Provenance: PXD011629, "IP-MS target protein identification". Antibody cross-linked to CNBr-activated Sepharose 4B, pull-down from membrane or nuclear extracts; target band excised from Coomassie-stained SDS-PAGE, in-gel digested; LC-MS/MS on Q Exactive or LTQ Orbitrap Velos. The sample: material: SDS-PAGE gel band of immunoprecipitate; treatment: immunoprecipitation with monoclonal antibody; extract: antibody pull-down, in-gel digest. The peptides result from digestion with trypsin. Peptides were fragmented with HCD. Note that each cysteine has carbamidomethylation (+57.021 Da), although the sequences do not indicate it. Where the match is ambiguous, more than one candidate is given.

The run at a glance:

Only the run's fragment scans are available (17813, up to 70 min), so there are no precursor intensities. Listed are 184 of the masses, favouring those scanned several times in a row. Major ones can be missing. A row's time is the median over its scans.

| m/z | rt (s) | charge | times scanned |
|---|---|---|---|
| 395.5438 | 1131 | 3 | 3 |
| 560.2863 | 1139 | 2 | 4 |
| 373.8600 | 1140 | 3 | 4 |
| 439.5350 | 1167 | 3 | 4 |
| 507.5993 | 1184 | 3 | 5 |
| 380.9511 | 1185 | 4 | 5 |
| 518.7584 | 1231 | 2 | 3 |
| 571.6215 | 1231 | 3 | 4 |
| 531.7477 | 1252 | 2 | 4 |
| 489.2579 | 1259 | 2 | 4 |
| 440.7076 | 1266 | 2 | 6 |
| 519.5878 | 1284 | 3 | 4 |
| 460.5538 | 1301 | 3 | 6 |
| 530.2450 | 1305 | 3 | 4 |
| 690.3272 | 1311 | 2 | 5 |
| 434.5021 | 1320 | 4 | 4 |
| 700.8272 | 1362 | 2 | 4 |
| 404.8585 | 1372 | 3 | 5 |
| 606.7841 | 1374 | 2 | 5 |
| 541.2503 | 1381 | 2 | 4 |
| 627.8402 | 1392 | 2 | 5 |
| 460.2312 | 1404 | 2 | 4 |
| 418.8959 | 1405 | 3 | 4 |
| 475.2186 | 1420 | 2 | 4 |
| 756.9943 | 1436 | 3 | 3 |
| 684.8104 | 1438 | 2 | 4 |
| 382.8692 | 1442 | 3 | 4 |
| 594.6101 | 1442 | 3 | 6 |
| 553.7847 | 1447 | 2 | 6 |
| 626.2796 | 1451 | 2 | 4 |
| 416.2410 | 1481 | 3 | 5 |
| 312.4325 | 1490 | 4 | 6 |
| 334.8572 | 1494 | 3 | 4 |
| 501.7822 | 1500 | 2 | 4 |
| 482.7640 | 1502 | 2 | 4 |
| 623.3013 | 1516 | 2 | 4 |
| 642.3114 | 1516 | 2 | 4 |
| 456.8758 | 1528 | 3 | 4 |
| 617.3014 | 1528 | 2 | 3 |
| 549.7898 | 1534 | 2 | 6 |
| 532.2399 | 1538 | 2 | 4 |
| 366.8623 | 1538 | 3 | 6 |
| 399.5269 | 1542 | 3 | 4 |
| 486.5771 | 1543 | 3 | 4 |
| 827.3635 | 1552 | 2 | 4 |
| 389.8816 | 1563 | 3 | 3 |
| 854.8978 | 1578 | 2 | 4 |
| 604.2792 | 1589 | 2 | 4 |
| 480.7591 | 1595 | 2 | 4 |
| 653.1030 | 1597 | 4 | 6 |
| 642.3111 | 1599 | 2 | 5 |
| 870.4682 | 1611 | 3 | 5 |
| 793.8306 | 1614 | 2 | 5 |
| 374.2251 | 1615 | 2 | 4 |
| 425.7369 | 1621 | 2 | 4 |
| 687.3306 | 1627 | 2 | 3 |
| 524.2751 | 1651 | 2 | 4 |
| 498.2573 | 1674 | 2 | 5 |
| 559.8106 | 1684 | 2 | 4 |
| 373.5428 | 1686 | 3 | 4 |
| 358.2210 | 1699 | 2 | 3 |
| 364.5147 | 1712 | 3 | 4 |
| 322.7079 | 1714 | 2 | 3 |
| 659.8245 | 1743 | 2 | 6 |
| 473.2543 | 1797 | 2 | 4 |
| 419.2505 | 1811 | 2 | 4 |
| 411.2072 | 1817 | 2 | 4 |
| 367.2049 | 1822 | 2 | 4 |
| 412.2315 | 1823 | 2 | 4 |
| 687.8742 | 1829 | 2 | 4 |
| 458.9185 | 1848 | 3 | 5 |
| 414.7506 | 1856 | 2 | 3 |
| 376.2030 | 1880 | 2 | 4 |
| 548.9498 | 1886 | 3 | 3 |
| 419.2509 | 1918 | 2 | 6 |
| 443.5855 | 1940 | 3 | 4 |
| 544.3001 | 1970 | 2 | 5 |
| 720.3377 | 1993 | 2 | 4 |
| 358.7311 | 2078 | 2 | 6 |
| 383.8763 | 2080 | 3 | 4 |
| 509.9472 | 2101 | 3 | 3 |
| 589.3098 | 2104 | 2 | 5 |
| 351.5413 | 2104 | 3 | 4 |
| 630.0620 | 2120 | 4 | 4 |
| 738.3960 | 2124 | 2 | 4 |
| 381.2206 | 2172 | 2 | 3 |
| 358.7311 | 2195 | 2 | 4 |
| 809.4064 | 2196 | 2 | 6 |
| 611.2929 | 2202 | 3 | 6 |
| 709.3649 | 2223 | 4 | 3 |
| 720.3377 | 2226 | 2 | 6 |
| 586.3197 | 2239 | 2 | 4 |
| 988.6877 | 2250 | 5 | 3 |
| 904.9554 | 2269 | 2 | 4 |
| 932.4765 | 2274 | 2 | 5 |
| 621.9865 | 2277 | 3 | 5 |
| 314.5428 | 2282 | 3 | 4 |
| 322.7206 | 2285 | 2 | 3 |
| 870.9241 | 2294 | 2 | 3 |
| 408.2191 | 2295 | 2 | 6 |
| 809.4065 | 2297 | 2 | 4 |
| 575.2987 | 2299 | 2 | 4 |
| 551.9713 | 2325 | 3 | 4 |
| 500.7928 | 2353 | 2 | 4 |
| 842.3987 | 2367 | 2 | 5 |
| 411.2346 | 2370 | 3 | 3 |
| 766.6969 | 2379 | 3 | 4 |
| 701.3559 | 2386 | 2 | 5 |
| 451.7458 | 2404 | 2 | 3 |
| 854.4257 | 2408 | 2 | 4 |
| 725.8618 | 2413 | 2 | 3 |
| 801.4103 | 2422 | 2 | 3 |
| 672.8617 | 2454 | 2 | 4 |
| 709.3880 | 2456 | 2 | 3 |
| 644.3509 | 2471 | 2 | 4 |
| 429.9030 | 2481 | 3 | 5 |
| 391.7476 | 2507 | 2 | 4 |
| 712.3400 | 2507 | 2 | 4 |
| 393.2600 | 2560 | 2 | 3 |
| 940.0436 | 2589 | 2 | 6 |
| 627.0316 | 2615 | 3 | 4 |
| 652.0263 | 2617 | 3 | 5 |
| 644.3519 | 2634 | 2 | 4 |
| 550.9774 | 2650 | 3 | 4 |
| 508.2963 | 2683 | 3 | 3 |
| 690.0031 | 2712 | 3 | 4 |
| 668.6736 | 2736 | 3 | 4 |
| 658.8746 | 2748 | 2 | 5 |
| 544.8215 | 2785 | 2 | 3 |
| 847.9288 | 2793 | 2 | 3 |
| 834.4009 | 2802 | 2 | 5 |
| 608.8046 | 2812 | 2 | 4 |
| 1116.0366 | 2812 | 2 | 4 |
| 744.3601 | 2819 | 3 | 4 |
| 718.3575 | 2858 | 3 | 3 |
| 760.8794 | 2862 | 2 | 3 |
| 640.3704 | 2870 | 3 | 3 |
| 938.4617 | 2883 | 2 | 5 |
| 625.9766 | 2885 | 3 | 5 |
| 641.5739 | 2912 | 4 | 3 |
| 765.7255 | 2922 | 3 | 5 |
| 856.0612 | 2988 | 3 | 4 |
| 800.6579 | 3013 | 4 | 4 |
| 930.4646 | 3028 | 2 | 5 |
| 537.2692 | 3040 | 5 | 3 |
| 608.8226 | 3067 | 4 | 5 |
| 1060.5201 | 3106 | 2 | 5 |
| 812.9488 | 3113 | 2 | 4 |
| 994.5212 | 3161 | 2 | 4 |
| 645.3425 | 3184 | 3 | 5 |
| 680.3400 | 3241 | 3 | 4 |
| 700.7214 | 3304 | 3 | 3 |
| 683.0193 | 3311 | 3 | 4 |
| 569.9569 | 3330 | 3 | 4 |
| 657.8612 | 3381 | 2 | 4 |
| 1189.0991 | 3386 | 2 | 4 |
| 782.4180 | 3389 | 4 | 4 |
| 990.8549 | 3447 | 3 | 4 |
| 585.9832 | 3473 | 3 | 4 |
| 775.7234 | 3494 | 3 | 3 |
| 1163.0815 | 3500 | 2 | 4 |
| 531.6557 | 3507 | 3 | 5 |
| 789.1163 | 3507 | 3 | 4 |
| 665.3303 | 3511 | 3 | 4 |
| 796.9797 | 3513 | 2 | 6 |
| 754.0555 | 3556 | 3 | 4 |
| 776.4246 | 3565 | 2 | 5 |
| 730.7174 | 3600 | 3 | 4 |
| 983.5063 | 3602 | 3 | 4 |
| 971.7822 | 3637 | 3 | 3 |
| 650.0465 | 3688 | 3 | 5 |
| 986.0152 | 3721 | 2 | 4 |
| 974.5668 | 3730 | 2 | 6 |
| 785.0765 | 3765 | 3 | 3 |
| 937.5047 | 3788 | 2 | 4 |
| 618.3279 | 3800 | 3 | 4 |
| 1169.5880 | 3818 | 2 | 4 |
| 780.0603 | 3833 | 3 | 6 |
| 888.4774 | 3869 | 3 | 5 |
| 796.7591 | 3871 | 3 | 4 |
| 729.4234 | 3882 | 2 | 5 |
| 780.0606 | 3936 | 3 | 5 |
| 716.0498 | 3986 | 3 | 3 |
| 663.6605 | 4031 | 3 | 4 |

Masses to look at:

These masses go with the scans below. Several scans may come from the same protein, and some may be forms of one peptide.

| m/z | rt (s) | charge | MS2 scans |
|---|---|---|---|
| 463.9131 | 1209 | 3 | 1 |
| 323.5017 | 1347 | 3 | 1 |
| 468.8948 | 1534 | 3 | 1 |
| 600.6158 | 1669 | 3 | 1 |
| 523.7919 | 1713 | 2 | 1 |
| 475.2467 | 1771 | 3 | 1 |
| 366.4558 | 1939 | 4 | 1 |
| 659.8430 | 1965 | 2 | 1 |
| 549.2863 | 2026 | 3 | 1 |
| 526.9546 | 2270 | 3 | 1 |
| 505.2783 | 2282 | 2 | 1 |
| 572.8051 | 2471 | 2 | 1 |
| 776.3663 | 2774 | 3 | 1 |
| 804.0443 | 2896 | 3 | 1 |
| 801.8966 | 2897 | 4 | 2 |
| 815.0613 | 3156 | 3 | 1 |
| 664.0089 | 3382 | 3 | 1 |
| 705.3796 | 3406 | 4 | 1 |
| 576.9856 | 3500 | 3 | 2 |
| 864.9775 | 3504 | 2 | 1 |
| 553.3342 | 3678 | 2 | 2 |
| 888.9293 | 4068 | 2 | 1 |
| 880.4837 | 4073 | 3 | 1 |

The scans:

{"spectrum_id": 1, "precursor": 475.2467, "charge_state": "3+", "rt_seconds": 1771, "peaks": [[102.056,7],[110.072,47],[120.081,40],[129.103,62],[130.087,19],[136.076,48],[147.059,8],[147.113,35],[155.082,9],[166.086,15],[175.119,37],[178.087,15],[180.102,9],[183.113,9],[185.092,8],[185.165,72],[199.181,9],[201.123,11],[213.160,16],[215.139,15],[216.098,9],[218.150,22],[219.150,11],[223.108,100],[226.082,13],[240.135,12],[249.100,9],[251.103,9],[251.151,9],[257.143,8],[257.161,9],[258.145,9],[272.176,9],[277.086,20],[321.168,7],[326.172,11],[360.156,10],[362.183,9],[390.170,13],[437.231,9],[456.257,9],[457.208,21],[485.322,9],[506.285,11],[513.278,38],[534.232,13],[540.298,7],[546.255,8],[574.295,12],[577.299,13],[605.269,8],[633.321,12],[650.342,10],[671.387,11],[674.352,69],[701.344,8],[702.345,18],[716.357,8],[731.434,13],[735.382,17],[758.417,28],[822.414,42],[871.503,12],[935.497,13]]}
Annotated peaks:
147.11  y1 +K
735.38  y6
822.41  y7 +S
935.50  y8 +L
213.16  b2 +LV
129.10  y1-H2O
130.09  y1-NH3
485.32  y4-CH4SO
671.39  y6-CH4SO
758.42  y7-CH4SO
871.50  y8-CH4SO
185.17  a2
102.06  Imm-E
Candidate: LVM(ox)ELSGEM(ox)VRK
Match confidence: fairly confident

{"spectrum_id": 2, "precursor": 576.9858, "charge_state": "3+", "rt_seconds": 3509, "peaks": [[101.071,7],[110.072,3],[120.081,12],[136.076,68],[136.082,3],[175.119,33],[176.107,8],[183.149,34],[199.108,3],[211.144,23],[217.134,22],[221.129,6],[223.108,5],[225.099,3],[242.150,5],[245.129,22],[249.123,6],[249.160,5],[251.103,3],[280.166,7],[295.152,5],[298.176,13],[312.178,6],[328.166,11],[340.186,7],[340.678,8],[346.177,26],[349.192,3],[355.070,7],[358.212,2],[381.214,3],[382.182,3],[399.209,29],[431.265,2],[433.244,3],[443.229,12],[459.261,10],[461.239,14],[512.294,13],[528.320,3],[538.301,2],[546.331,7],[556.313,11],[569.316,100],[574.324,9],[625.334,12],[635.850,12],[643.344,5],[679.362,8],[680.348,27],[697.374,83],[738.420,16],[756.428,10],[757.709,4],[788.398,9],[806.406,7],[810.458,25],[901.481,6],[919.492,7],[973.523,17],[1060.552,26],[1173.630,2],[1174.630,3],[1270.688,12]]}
Annotated peaks:
175.12  y1 +R
312.18  y2 +H
399.21  y3 +S
512.29  y4 +L
569.32  y5 +G
697.37  y6 +Q
349.19  y6^2
810.46  y7 +I
973.52  y8 +Y
1060.55  y9 +S
1173.63  y10 +L
1270.69  y11 +P
635.85  y11^2
211.14  b2 +LP
358.21  b3 +F
459.26  b4 +T
556.31  b5 +P
756.43  b7 +LS
919.49  b8 +Y
295.15  y2-NH3
382.18  y3-NH3
679.36  y6-H2O
680.35  y6-NH3
340.19  y6-H2O^2
340.68  y6-NH3^2
538.30  b5-H2O
738.42  b7-H2O
901.48  b8-H2O
183.15  a2
431.27  a4
528.32  a5
199.11  TP internal
217.13  PF-CO internal
221.13  FT-CO internal
223.11  SY-CO internal
225.10  SH internal
242.15  IQ internal
245.13  PF internal
249.12  FT internal
251.10  SY internal
280.17  PLS-H2O internal
298.18  PLS internal
328.17  PFT-H2O internal
346.18  PFT internal
443.23  PFTP internal
461.24  PLSY internal
574.32  PLSYI internal
643.34  PFTPLS internal
101.07  Imm-Q
110.07  Imm-H
120.08  Imm-F
136.08  Imm-Y
1174.63  y10 13C
Candidate: LPFTPLSYIQGLSHR
Match confidence: confident

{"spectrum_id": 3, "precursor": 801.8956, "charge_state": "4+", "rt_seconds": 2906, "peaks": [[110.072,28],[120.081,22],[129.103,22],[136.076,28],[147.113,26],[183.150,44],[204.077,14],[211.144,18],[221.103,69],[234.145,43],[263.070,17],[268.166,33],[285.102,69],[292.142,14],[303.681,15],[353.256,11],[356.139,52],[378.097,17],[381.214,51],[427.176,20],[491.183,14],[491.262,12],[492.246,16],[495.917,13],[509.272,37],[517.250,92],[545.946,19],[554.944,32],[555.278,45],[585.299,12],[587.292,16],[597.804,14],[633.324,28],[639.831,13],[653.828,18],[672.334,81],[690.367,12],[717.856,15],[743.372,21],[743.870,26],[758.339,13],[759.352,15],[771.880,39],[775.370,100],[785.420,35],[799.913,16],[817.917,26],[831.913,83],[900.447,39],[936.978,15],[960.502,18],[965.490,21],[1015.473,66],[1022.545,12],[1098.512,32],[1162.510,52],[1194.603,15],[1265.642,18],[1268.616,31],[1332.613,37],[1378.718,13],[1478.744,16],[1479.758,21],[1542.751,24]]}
Annotated peaks:
147.11  y1 +K
234.15  y2 +S
381.21  y3 +F
509.27  y4 +Q
672.33  y5 +Y
785.42  y6 +I
900.45  y7 +D
1015.47  y8 +D
1162.51  y9 +M(ox)
1332.61  y11 +GL
1542.75  y13 +PL
771.88  y13^2
285.10  b2 +M(ox)H
356.14  b3 +A
427.18  b4 +A
585.30  b11^2
653.83  b12^2 +H
717.86  b13^2 +Q
775.37  b14^2 +D
517.25  b14^3
831.91  b15^2 +L
554.94  b15^3
587.29  b16^3 +P
936.98  b17^2 +L
965.49  b18^2 +G
129.10  y1-H2O
491.26  y4-H2O
492.25  y4-NH3
1098.51  y9-CH4SO
1268.62  y11-CH4SO
1478.74  y13-CH4SO
221.10  b2-CH4SO
292.14  b3-CH4SO
183.15  LP-CO internal
211.14  LP internal
263.07  M(ox)D internal
268.17  PLG internal
378.10  M(ox)DD internal
491.18  LM(ox)DD internal
110.07  Imm-H
120.08  Imm-F
136.08  Imm-Y
555.28  b15^3 13C
1479.76  y13-CH4SO 13C
Candidate: M(ox)HAAYIRPGGVHQDLPLGLM(ox)DDIYQFSK
Match confidence: confident

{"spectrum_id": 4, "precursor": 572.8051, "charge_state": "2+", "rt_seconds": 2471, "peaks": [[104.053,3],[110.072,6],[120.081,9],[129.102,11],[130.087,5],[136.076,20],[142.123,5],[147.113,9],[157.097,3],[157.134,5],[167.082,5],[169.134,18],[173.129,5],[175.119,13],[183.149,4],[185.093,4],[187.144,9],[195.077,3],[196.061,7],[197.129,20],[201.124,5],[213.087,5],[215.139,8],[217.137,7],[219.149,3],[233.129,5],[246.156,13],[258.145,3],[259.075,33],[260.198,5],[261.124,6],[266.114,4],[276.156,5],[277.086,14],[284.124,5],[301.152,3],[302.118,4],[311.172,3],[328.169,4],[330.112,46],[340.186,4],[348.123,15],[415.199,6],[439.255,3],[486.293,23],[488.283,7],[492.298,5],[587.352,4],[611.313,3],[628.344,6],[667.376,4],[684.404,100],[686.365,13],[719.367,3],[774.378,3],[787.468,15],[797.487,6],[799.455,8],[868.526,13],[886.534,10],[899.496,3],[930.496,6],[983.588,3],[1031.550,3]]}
Annotated peaks:
175.12  y1 +R
246.16  y2 +A
488.28  y4 +LE
587.35  y5 +V
684.40  y6 +P
797.49  y7 +I
868.53  y8 +A
277.09  b2 +EM(ox)
348.12  b3 +A
667.38  y6-NH3
213.09  b2-CH4SO
259.08  b2-H2O
284.12  b3-CH4SO
330.11  b3-H2O
169.13  PV-CO internal
197.13  PV internal
439.26  PVLE internal
104.05  Imm-M
Candidate: EM(ox)AIPVLEAR
Match confidence: confident

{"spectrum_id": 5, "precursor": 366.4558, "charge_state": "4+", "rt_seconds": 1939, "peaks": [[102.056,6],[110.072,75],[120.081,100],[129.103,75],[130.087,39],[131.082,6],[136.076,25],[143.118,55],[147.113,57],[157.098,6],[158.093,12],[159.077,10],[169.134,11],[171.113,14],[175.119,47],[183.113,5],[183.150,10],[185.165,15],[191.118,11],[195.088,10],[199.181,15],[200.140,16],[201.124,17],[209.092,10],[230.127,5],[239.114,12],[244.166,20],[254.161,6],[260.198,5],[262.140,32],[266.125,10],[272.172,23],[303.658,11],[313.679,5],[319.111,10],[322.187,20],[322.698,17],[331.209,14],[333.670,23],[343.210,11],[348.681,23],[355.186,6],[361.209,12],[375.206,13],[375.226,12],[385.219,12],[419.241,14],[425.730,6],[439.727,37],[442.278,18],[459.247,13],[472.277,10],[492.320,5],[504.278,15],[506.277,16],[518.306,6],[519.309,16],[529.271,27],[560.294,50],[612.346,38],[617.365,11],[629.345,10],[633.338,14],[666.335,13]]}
Annotated peaks:
147.11  y1 +K
262.14  y2 +D
375.23  y3 +L
472.28  y4 +P
385.22  b3 +IRD
612.35  b5 +VQ
375.21  b6^2 +H
439.73  b7^2 +E
129.10  y1-H2O
130.09  y1-NH3
102.06  Imm-E
110.07  Imm-H
Candidate: IRDVQHELPLDK
Match confidence: confident

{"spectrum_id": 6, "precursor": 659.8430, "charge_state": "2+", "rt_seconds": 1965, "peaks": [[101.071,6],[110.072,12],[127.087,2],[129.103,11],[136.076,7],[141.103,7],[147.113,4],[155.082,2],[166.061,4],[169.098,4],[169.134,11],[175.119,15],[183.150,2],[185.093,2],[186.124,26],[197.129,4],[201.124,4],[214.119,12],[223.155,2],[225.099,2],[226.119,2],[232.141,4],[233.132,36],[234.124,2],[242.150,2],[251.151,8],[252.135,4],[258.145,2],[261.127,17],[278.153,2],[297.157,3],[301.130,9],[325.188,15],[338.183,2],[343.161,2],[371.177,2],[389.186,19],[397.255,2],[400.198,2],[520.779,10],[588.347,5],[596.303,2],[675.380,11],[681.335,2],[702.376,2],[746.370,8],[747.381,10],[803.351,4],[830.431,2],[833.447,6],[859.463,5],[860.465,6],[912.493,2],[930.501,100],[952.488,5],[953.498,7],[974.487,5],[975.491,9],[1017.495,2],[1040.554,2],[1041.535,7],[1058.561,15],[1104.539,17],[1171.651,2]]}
Annotated peaks:
175.12  y1 +R
232.14  y2 +G
588.35  y6
675.38  y7 +S
833.45  y9 +SA
930.50  y10 +P
1058.56  y11 +Q
1171.65  y12 +I
261.13  b2 +M(ox)I
389.19  b3 +Q
912.49  y10-H2O
1040.55  y11-H2O
1041.54  y11-NH3
520.78  y11-H2O^2
197.13  b2-CH4SO
325.19  b3-CH4SO
371.18  b3-H2O
233.13  a2
185.09  PS internal
201.12  SL internal
226.12  QP internal
242.15  IQ internal
258.15  GSL internal
343.16  PSAS internal
101.07  Imm-Q
Candidate: M(ox)IQPSASGSLVGR
Match confidence: confident

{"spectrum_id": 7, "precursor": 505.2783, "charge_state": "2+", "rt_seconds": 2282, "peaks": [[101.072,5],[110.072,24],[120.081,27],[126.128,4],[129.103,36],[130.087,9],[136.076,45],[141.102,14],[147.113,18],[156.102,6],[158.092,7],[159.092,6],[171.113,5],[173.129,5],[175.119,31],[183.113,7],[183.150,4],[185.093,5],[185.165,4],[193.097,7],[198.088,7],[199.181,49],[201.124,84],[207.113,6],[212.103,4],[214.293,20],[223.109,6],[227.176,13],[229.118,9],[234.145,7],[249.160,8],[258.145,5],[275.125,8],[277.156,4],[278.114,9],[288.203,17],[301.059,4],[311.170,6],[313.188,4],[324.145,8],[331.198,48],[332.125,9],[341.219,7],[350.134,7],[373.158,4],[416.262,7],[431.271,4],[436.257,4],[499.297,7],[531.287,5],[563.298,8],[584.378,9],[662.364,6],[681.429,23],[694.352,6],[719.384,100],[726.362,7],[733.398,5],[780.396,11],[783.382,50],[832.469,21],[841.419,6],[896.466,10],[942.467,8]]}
Annotated peaks:
175.12  y1 +R
288.20  y2 +L
416.26  y3 +Q
563.30  y4 +M(ox)
726.36  y5 +Y
783.38  y6 +G
896.47  y7 +L
227.18  b2 +IL
158.09  y1-NH3
499.30  y4-CH4SO
662.36  y5-CH4SO
719.38  y6-CH4SO
832.47  y7-CH4SO
199.18  a2
101.07  Imm-Q
136.08  Imm-Y
Candidate: ILGYM(ox)QLR
Match confidence: confident

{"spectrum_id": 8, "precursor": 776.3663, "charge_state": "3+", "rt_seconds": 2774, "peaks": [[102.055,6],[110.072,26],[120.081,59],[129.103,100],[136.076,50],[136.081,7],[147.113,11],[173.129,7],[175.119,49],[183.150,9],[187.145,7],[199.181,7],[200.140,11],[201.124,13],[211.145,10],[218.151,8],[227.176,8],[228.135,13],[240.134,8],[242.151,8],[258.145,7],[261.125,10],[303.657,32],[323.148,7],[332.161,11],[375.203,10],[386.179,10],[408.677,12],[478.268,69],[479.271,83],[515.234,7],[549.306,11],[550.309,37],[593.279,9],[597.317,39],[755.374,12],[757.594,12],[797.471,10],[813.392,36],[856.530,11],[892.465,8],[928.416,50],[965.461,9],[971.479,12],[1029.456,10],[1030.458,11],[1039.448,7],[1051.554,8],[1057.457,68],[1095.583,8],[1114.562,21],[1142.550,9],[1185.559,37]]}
Annotated peaks:
175.12  y1 +R
597.32  y4 +FFQ
813.39  y6 +TD
928.42  y7 +D
1057.46  y8 +E
1185.56  y9 +K
593.28  y9^2
971.48  y15^2
386.18  b4
408.68  b7^2 +PWM(ox)
1029.46  b9 +VN
515.23  b9^2
1142.55  b10 +I
1039.45  y8-H2O
965.46  b9-CH4SO
102.06  Imm-E
120.08  Imm-F
1030.46  b9 13C
Candidate: GDGRPWM(ox)VNIKEDTDFFQR
Match confidence: confident

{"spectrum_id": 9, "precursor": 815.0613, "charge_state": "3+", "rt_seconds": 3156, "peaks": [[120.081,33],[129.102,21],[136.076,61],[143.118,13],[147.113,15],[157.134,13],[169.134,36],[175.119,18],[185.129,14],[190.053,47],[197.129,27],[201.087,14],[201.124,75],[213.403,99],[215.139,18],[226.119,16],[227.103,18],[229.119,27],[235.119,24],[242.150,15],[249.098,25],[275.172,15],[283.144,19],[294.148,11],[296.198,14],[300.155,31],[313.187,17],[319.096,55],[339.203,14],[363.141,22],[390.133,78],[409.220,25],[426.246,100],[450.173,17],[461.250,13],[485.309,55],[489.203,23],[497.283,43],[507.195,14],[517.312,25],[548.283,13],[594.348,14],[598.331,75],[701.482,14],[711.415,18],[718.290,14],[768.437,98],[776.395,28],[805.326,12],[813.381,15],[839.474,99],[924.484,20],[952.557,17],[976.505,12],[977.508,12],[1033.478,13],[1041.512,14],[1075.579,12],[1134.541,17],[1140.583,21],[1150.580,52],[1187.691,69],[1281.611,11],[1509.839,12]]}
Annotated peaks:
147.11  y1 +K
485.31  y4 +PQI
924.48  y7 +YFE
1150.58  y9 +PE
229.12  b2 +DI
300.16  b3 +A
776.40  b7
1033.48  b9 +PC
129.10  y1-H2O
201.12  a2
339.20  PQI internal
120.08  Imm-F
136.08  Imm-Y
Candidate: DIAEPHIPCLM(ox)PEYFEPQIK
Match confidence: fairly confident

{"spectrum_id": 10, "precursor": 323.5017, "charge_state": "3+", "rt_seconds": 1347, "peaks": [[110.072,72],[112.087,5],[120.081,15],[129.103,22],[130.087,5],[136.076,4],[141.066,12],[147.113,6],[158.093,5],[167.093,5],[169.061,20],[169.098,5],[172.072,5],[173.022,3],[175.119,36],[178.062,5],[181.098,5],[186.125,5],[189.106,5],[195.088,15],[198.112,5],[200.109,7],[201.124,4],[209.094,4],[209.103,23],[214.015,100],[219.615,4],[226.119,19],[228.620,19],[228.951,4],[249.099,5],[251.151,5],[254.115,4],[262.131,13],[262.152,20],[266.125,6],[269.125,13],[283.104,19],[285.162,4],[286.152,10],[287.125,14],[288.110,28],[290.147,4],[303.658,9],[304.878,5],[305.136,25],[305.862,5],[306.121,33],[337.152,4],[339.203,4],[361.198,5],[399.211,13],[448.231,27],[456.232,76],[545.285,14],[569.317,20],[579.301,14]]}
Annotated peaks:
175.12  y1 +R
262.15  y2 +S
399.21  y3 +H
200.11  y3^2
456.23  y4 +G
228.62  y4^2
569.32  y5 +L
285.16  y5^2
158.09  y1-NH3
219.62  y4-H2O^2
169.06  b2-H2O
283.10  b3-H2O
110.07  Imm-H
112.09  Imm-R-NH3
Candidate: EGNVLGHSR
Match confidence: confident

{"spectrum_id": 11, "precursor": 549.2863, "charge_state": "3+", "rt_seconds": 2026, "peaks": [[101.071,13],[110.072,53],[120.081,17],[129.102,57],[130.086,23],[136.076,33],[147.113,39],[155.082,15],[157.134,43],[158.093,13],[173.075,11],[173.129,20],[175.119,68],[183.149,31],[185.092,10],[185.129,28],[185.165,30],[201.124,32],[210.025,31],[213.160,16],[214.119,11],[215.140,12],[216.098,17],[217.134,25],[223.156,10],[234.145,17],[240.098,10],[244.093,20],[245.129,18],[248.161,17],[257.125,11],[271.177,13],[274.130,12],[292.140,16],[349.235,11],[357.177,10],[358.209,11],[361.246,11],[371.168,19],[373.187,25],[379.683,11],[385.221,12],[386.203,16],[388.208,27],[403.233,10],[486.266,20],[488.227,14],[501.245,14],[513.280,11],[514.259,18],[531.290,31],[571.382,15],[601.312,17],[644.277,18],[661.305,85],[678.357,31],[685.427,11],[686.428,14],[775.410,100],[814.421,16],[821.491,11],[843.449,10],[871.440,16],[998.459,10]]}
Annotated peaks:
147.11  y1 +K
403.23  y3 +QQ
531.29  y4 +Q
678.36  y5 +F
775.41  y6 +P
388.21  y6^2
155.08  b2 +GP
292.14  b3 +H
661.31  b7
379.68  b8^2 +P
871.44  b9 +I
129.10  y1-H2O
130.09  y1-NH3
385.22  y3-H2O
386.20  y3-NH3
514.26  y4-NH3
513.28  y9-NH3^2
274.13  b3-H2O
644.28  b7-NH3
371.17  b8-NH3^2
843.45  a9
185.09  PS internal
216.10  SQ internal
217.13  PF-CO internal
245.13  PF internal
257.13  QQ internal
373.19  PFQ internal
501.25  PFQQ internal
101.07  Imm-Q
110.07  Imm-H
120.08  Imm-F
Candidate: GPHPSQGPIPFQQQK
Match confidence: confident

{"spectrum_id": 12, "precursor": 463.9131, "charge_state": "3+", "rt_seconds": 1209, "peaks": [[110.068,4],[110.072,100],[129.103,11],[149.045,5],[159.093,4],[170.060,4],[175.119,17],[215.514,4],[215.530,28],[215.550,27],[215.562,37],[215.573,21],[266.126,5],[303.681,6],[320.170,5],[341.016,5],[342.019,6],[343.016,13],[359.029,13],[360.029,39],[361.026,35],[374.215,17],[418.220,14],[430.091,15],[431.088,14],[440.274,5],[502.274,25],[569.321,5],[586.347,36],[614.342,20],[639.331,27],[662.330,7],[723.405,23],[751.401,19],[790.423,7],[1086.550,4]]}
Annotated peaks:
175.12  y1 +R
374.22  y3 +AQ
502.27  y4 +Q
639.33  y5 +H
320.17  y5^2
1086.55  y10
418.22  b4
614.34  b6 +PV
751.40  b7 +H
586.35  a6
723.41  a7
110.07  Imm-H
Candidate: RFGGPVHHQAQR
Match confidence: confident

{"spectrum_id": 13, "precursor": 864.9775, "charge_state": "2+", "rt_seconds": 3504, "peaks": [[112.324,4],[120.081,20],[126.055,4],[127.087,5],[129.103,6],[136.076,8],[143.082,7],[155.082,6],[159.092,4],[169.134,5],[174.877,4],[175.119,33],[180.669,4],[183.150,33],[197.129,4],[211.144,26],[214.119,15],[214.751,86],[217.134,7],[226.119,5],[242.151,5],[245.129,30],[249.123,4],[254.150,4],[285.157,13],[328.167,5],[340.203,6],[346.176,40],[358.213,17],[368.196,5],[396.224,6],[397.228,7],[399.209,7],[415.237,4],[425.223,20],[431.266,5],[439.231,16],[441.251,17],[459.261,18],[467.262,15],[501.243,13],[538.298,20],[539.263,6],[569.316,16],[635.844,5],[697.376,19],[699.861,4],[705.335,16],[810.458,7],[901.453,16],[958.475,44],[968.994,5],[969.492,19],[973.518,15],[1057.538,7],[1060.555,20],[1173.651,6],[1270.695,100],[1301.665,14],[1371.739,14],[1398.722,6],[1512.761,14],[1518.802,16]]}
Same neutral mass as scan 2, in a different charge state and at about the same time. Shared peaks include that scan's y5, y6, y7, y8, y9, y10, y11 and y11^2.
Annotated peaks:
175.12  y1 +R
399.21  y3 +SH
569.32  y5 +GL
697.38  y6 +Q
810.46  y7 +I
973.52  y8 +Y
1060.56  y9 +S
1173.65  y10 +L
1270.70  y11 +P
635.84  y11^2
1371.74  y12 +T
1518.80  y13 +F
211.14  b2 +LP
358.21  b3 +F
459.26  b4 +T
340.20  b3-H2O
441.25  b4-H2O
538.30  b5-H2O
183.15  a2
431.27  a4
217.13  PF-CO internal
242.15  IQ internal
245.13  PF internal
249.12  FT internal
328.17  PFT-H2O internal
346.18  PFT internal
120.08  Imm-F
136.08  Imm-Y
Candidate: LPFTPLSYIQGLSHR
Match confidence: confident

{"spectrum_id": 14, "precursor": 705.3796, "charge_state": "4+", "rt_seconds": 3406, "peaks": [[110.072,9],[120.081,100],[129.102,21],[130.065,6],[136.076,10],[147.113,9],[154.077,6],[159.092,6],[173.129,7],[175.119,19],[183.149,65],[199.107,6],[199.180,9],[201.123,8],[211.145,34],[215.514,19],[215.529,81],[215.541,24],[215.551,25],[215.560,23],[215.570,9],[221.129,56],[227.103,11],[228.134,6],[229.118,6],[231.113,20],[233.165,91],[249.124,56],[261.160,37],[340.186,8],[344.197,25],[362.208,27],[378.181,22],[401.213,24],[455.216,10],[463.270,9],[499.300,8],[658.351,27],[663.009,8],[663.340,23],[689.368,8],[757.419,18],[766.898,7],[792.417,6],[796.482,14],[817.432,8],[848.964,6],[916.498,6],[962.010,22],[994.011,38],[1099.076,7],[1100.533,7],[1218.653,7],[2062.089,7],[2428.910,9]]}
Annotated peaks:
175.12  y1 +R
401.21  y3 +PE
658.35  y5 +KE
757.42  y6 +V
766.90  y12^2
994.01  y16^2
663.01  y16^3
1099.08  y18^2 +PL
261.16  b2 +LF
362.21  b3 +T
2062.09  b17
1218.65  y10-CH4SO
689.37  y11-H2O^2
962.01  y16-CH4SO^2
344.20  b3-H2O
233.17  a2
340.19  LPE internal
455.22  PEID internal
110.07  Imm-H
120.08  Imm-F
Candidate: LFTFLPLPEIDHIM(ox)QLHVKEPER
Match confidence: fairly confident

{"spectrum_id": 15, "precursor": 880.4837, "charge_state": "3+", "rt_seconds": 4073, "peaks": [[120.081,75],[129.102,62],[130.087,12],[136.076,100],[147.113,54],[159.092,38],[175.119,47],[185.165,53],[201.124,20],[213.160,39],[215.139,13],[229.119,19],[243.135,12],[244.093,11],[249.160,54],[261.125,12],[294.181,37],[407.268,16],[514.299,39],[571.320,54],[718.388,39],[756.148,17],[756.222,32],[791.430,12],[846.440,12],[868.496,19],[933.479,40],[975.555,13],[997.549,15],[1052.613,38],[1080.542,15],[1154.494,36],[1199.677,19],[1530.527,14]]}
Annotated peaks: no ion series assigned
Candidate: none found

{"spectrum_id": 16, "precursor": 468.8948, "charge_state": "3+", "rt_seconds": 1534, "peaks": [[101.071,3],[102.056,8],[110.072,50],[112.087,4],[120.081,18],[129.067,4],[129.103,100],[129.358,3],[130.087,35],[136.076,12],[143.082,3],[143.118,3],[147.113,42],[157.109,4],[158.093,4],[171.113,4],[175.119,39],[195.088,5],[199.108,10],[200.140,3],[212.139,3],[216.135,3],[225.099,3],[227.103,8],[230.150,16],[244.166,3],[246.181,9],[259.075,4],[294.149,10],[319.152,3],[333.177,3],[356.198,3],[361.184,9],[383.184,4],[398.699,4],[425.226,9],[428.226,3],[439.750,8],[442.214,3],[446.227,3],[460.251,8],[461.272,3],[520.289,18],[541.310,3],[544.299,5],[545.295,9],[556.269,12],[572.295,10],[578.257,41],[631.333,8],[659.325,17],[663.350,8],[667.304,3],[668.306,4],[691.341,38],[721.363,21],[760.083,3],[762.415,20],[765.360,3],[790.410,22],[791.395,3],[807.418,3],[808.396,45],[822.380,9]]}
Annotated peaks:
147.11  y1 +K
294.15  y2 +M(ox)
425.23  b4
572.30  b5 +F
659.33  b6 +S
398.70  b7^2 +H
442.21  b8^2 +S
556.27  b10^2 +LD
129.10  y1-H2O
130.09  y1-NH3
230.15  y2-CH4SO
545.30  y5-CH4SO
544.30  a5
631.33  a6
110.07  Imm-H
112.09  Imm-R-NH3
120.08  Imm-F
Candidate: RPGNFSHSLDM(ox)K
Match confidence: confident

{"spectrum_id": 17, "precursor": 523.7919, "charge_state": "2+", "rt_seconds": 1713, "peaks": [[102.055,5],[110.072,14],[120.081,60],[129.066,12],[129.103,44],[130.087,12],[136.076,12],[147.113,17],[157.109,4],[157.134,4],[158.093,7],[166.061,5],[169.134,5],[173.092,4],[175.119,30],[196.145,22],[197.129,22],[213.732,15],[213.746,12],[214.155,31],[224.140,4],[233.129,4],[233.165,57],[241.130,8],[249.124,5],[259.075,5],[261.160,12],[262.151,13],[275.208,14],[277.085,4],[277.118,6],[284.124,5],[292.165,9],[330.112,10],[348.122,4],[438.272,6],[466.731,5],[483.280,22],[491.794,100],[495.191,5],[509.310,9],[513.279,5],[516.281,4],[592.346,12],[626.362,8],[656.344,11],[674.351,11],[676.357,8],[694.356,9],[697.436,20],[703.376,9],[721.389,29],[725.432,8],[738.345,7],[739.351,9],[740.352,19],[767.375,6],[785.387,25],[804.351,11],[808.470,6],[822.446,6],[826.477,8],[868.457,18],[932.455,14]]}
Annotated peaks:
175.12  y1 +R
513.28  b4
626.36  b5 +L
725.43  b6 +V
157.11  y1-H2O
158.09  y1-NH3
826.48  y7-CH4SO
808.47  b7-CH4SO
697.44  a6
491.79  precursor-CH4SO^2
102.06  Imm-E
Candidate: RENILVM(ox)R
Match confidence: fairly confident
Another precursor seems to contribute: LFEM(ox)AYKK, charge 2, m/z 523.27; its peaks: y1 147.11, b2 261.16, y2 275.21, y3 438.27, y4 509.31, y5 656.34, y6 785.39, y7 932.46

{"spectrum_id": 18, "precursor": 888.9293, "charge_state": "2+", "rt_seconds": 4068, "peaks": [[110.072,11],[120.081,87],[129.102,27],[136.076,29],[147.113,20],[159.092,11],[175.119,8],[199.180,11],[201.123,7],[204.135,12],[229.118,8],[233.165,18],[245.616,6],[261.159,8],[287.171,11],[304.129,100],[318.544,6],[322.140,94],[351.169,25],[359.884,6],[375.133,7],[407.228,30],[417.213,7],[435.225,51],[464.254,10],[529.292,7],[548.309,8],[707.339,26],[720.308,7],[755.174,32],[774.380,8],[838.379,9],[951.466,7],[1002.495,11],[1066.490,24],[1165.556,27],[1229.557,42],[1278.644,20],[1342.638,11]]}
Annotated peaks:
147.11  y1 +K
204.14  y2 +G
351.17  y3 +M(ox)
464.25  y4 +L
707.34  y6 +NE
838.38  y7 +M
951.47  y8 +I
1066.49  y9 +D
1229.56  y10 +Y
1342.64  y11 +I
322.14  b3 +SSF
435.23  b4 +I
548.31  b5 +I
129.10  y1-H2O
287.17  y3-CH4SO
774.38  y7-CH4SO
1002.50  y9-CH4SO
1165.56  y10-CH4SO
1278.64  y11-CH4SO
304.13  b3-H2O
417.21  b4-H2O
407.23  a4
201.12  DI-CO internal
229.12  DI internal
233.17  FI-CO internal
261.16  FI internal
375.13  MNE internal
120.08  Imm-F
136.08  Imm-Y
Candidate: SSFIIYDIMNELM(ox)GK
Match confidence: confident

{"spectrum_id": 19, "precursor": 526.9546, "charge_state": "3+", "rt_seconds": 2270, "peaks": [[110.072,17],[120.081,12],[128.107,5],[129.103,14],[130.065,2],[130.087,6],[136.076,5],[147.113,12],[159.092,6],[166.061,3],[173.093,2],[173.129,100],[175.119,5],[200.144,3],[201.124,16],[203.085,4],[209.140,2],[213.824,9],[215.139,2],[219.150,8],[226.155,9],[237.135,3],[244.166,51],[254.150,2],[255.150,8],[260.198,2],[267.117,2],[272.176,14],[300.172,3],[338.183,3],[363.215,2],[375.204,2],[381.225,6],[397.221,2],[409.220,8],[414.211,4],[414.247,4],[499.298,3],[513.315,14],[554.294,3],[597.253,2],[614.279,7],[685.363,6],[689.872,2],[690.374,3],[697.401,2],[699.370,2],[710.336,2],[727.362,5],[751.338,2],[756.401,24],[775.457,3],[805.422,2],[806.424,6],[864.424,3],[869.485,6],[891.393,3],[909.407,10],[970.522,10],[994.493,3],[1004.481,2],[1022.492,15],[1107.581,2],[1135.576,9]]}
Annotated peaks:
147.11  y1 +K
244.17  y2 +P
970.52  y9
1107.58  y10 +H
554.29  y10^2
689.87  y13^2 +ATV
201.12  b2 +SL
129.10  y1-H2O
130.09  y1-NH3
226.16  y2-H2O
254.15  b3-H2O
173.13  a2
173.09  AT internal
209.14  VH-CO internal
237.14  VH internal
338.18  TVH internal
409.22  ATVH internal
614.28  PDSSNL internal
110.07  Imm-H
690.37  y13^2 13C
Candidate: SLATVHPDSSNLIPK
Match confidence: fairly confident

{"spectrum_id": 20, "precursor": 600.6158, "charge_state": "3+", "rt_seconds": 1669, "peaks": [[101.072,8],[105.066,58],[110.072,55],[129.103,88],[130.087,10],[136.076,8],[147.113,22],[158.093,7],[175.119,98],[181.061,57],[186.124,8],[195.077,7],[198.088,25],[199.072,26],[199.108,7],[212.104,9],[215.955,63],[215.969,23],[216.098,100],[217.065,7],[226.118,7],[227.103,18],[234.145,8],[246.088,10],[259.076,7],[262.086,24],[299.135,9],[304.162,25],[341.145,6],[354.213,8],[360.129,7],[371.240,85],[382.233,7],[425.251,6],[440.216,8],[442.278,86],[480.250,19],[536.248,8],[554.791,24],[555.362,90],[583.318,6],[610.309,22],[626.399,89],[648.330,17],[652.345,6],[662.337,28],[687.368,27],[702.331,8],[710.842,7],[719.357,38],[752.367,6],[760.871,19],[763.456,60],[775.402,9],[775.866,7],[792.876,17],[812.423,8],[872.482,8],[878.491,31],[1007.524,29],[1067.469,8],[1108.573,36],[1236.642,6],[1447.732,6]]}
Annotated peaks:
175.12  y1 +R
371.24  y3 +PV
186.12  y3^2
442.28  y4 +A
555.36  y5 +L
626.40  y6 +A
763.46  y7 +H
382.23  y7^2
878.49  y8 +D
1007.52  y9 +E
1108.57  y10 +T
554.79  y10^2
1236.64  y11 +Q
662.34  y12^2 +S
719.36  y13^2 +N
792.88  y14^2 +M(ox)
216.10  b2 +SQ
158.09  y1-NH3
354.21  y3-NH3
425.25  y4-NH3
610.31  y11-NH3^2
710.84  y13-NH3^2
198.09  b2-H2O
199.07  b2-NH3
299.14  b3-CH4SO
262.09  M(ox)N internal
101.07  Imm-Q
110.07  Imm-H
Candidate: SQM(ox)NSQTEDHALAPVR
Match confidence: confident

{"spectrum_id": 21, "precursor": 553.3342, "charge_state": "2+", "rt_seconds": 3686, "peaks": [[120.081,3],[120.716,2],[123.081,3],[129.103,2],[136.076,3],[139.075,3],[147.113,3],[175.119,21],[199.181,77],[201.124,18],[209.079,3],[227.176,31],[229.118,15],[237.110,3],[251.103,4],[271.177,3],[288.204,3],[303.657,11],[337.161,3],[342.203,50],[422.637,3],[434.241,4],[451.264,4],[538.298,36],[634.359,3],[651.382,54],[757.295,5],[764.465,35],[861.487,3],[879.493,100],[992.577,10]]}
Annotated peaks:
175.12  y1 +R
288.20  y2 +L
451.26  y3 +Y
538.30  y4 +S
651.38  y5 +L
764.47  y6 +I
879.49  y7 +D
992.58  y8 +L
227.18  b2 +LL
342.20  b3 +D
271.18  y2-NH3
434.24  y3-NH3
634.36  y5-NH3
861.49  y7-H2O
199.18  a2
201.12  LS internal
229.12  LD internal
251.10  SY internal
136.08  Imm-Y
Candidate: LLDILSYLR
Match confidence: confident

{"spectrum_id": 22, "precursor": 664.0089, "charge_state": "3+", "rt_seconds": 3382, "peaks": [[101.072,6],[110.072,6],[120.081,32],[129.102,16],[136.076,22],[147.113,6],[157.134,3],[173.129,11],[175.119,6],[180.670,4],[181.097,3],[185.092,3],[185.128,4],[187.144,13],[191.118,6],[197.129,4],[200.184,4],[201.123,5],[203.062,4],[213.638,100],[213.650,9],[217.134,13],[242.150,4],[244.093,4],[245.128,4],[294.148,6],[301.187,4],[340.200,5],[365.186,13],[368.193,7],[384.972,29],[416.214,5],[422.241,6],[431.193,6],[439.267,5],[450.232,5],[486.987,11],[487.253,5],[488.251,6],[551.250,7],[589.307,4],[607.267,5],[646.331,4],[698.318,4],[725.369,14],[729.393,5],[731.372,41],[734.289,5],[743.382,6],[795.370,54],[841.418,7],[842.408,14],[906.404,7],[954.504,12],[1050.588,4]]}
Annotated peaks:
147.11  y1 +K
294.15  y2 +M(ox)
365.19  y3 +A
551.25  y5 +AD
698.32  y6 +F
795.37  y7 +P
368.19  b4
841.42  b9
954.50  b10 +L
129.10  y1-H2O
301.19  y3-CH4SO
416.21  y4-CH4SO
487.25  y5-CH4SO
731.37  y7-CH4SO
906.40  y8-NH3
450.23  b5-NH3
340.20  a4
431.19  PFAD internal
101.07  Imm-Q
120.08  Imm-F
136.08  Imm-Y
Candidate: GPNVVGPYGLLQPFADAM(ox)K
Match confidence: confident

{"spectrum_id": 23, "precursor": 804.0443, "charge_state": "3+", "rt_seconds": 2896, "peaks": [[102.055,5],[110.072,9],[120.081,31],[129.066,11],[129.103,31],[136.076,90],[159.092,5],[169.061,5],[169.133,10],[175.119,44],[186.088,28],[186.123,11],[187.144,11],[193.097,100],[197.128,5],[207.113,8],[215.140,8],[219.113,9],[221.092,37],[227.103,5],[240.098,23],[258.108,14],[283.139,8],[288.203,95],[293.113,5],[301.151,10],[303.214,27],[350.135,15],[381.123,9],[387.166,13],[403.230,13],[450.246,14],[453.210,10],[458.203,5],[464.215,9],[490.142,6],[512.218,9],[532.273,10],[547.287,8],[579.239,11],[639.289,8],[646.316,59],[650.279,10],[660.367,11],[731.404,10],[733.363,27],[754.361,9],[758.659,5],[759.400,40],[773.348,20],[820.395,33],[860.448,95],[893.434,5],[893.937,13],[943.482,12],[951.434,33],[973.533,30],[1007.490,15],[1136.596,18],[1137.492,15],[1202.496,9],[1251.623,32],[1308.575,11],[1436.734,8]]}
Annotated peaks:
175.12  y1 +R
288.20  y2 +L
403.23  y3 +D
532.27  y4 +E
646.32  y5 +N
759.40  y6 +L
860.45  y7 +T
973.53  y8 +L
1136.60  y9 +Y
1251.62  y10 +D
1436.73  y12 +GK
893.43  y15^2 +AYD
221.09  b2 +GY
350.14  b3 +E
193.10  a2
186.12  GK internal
187.14  LT-CO internal
197.13  LT-H2O internal
215.14  LT internal
219.11  FA internal
240.10  EQ-H2O internal
258.11  EQ internal
293.11  YE internal
301.15  DGK internal
464.22  YDGK internal
102.06  Imm-E
120.08  Imm-F
136.08  Imm-Y
Candidate: GYEQFAYDGKDYLTLNEDLR
Match confidence: confident

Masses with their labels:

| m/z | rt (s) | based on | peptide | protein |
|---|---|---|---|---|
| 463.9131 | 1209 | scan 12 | RFGGPVHHQAQR | ELAVL1 |
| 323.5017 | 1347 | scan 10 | EGNVLGHSR | SFXN4 |
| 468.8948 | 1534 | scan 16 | RPGNFSHSLDM(ox)K | SLC33A1 |
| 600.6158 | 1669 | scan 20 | SQM(ox)NSQTEDHALAPVR | PRORP |
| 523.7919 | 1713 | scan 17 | RENILVM(ox)R | WTAP |
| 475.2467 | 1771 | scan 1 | LVM(ox)ELSGEM(ox)VRK | NDUFS2 |
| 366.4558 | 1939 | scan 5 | IRDVQHELPLDK | NDUFAF1 |
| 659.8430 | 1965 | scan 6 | M(ox)IQPSASGSLVGR | GMNN |
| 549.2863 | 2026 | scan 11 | GPHPSQGPIPFQQQK | WDR33 |
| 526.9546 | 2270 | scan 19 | SLATVHPDSSNLIPK | SFXN4 |
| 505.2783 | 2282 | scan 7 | ILGYM(ox)QLR | MT-ND1 |
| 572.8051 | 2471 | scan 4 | EM(ox)AIPVLEAR | ALDH18A1 |
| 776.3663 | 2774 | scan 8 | GDGRPWM(ox)VNIKEDTDFFQR | NDUFAF1 |
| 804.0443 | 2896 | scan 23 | GYEQFAYDGKDYLTLNEDLR | HLA-E |
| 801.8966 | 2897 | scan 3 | M(ox)HAAYIRPGGVHQDLPLGLM(ox)DDIYQFSK | NDUFS2 |
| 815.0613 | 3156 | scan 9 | DIAEPHIPCLM(ox)PEYFEPQIK | PTCD3 |
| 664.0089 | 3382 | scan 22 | GPNVVGPYGLLQPFADAM(ox)K | MT-ND1 |
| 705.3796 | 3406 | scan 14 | LFTFLPLPEIDHIM(ox)QLHVKEPER | YARS2 |
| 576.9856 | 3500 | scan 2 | LPFTPLSYIQGLSHR | TMCO1 |
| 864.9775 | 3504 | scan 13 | LPFTPLSYIQGLSHR | TMCO1 |
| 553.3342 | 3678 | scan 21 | LLDILSYLR | PRORP |
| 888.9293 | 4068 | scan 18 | SSFIIYDIMNELM(ox)GK | PTCD3 |
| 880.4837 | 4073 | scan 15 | unknown | - |

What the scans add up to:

- Scans 1 and 3: 2 peptides of NADH dehydrogenase [ubiquinone] iron-sulfur protein 2, mitochondrial (NDUFS2, O75306, Homo sapiens). These scans cover residues 97-108 and 222-249 of its 463 residues.
- Scans 5 and 8: 2 peptides of Complex I intermediate-associated protein 30, mitochondrial (NDUFAF1, Q9Y375, Homo sapiens). These scans cover residues 214-232 and 267-278 of its 327 residues.
- Scans 7 and 22: 2 peptides of NADH-ubiquinone oxidoreductase chain 1 (MT-ND1, P03886, Homo sapiens). These scans cover residues 27-34 and 36-54 of its 318 residues.
- Scans 9 and 18: 2 peptides of Small ribosomal subunit protein mS39 (PTCD3, Q96EY7, Homo sapiens). These scans cover residues 131-150 and 389-403 of its 689 residues.
- Scans 10 and 19: 2 peptides of Sideroflexin-4 (SFXN4, Q6P4A7, Homo sapiens). These scans cover residues 92-106 and 231-239 of its 337 residues.
- Scans 20 and 21: 2 peptides of Mitochondrial ribonuclease P catalytic subunit (PRORP, O15091, Homo sapiens). These scans cover residues 94-109 and 301-309 of its 583 residues.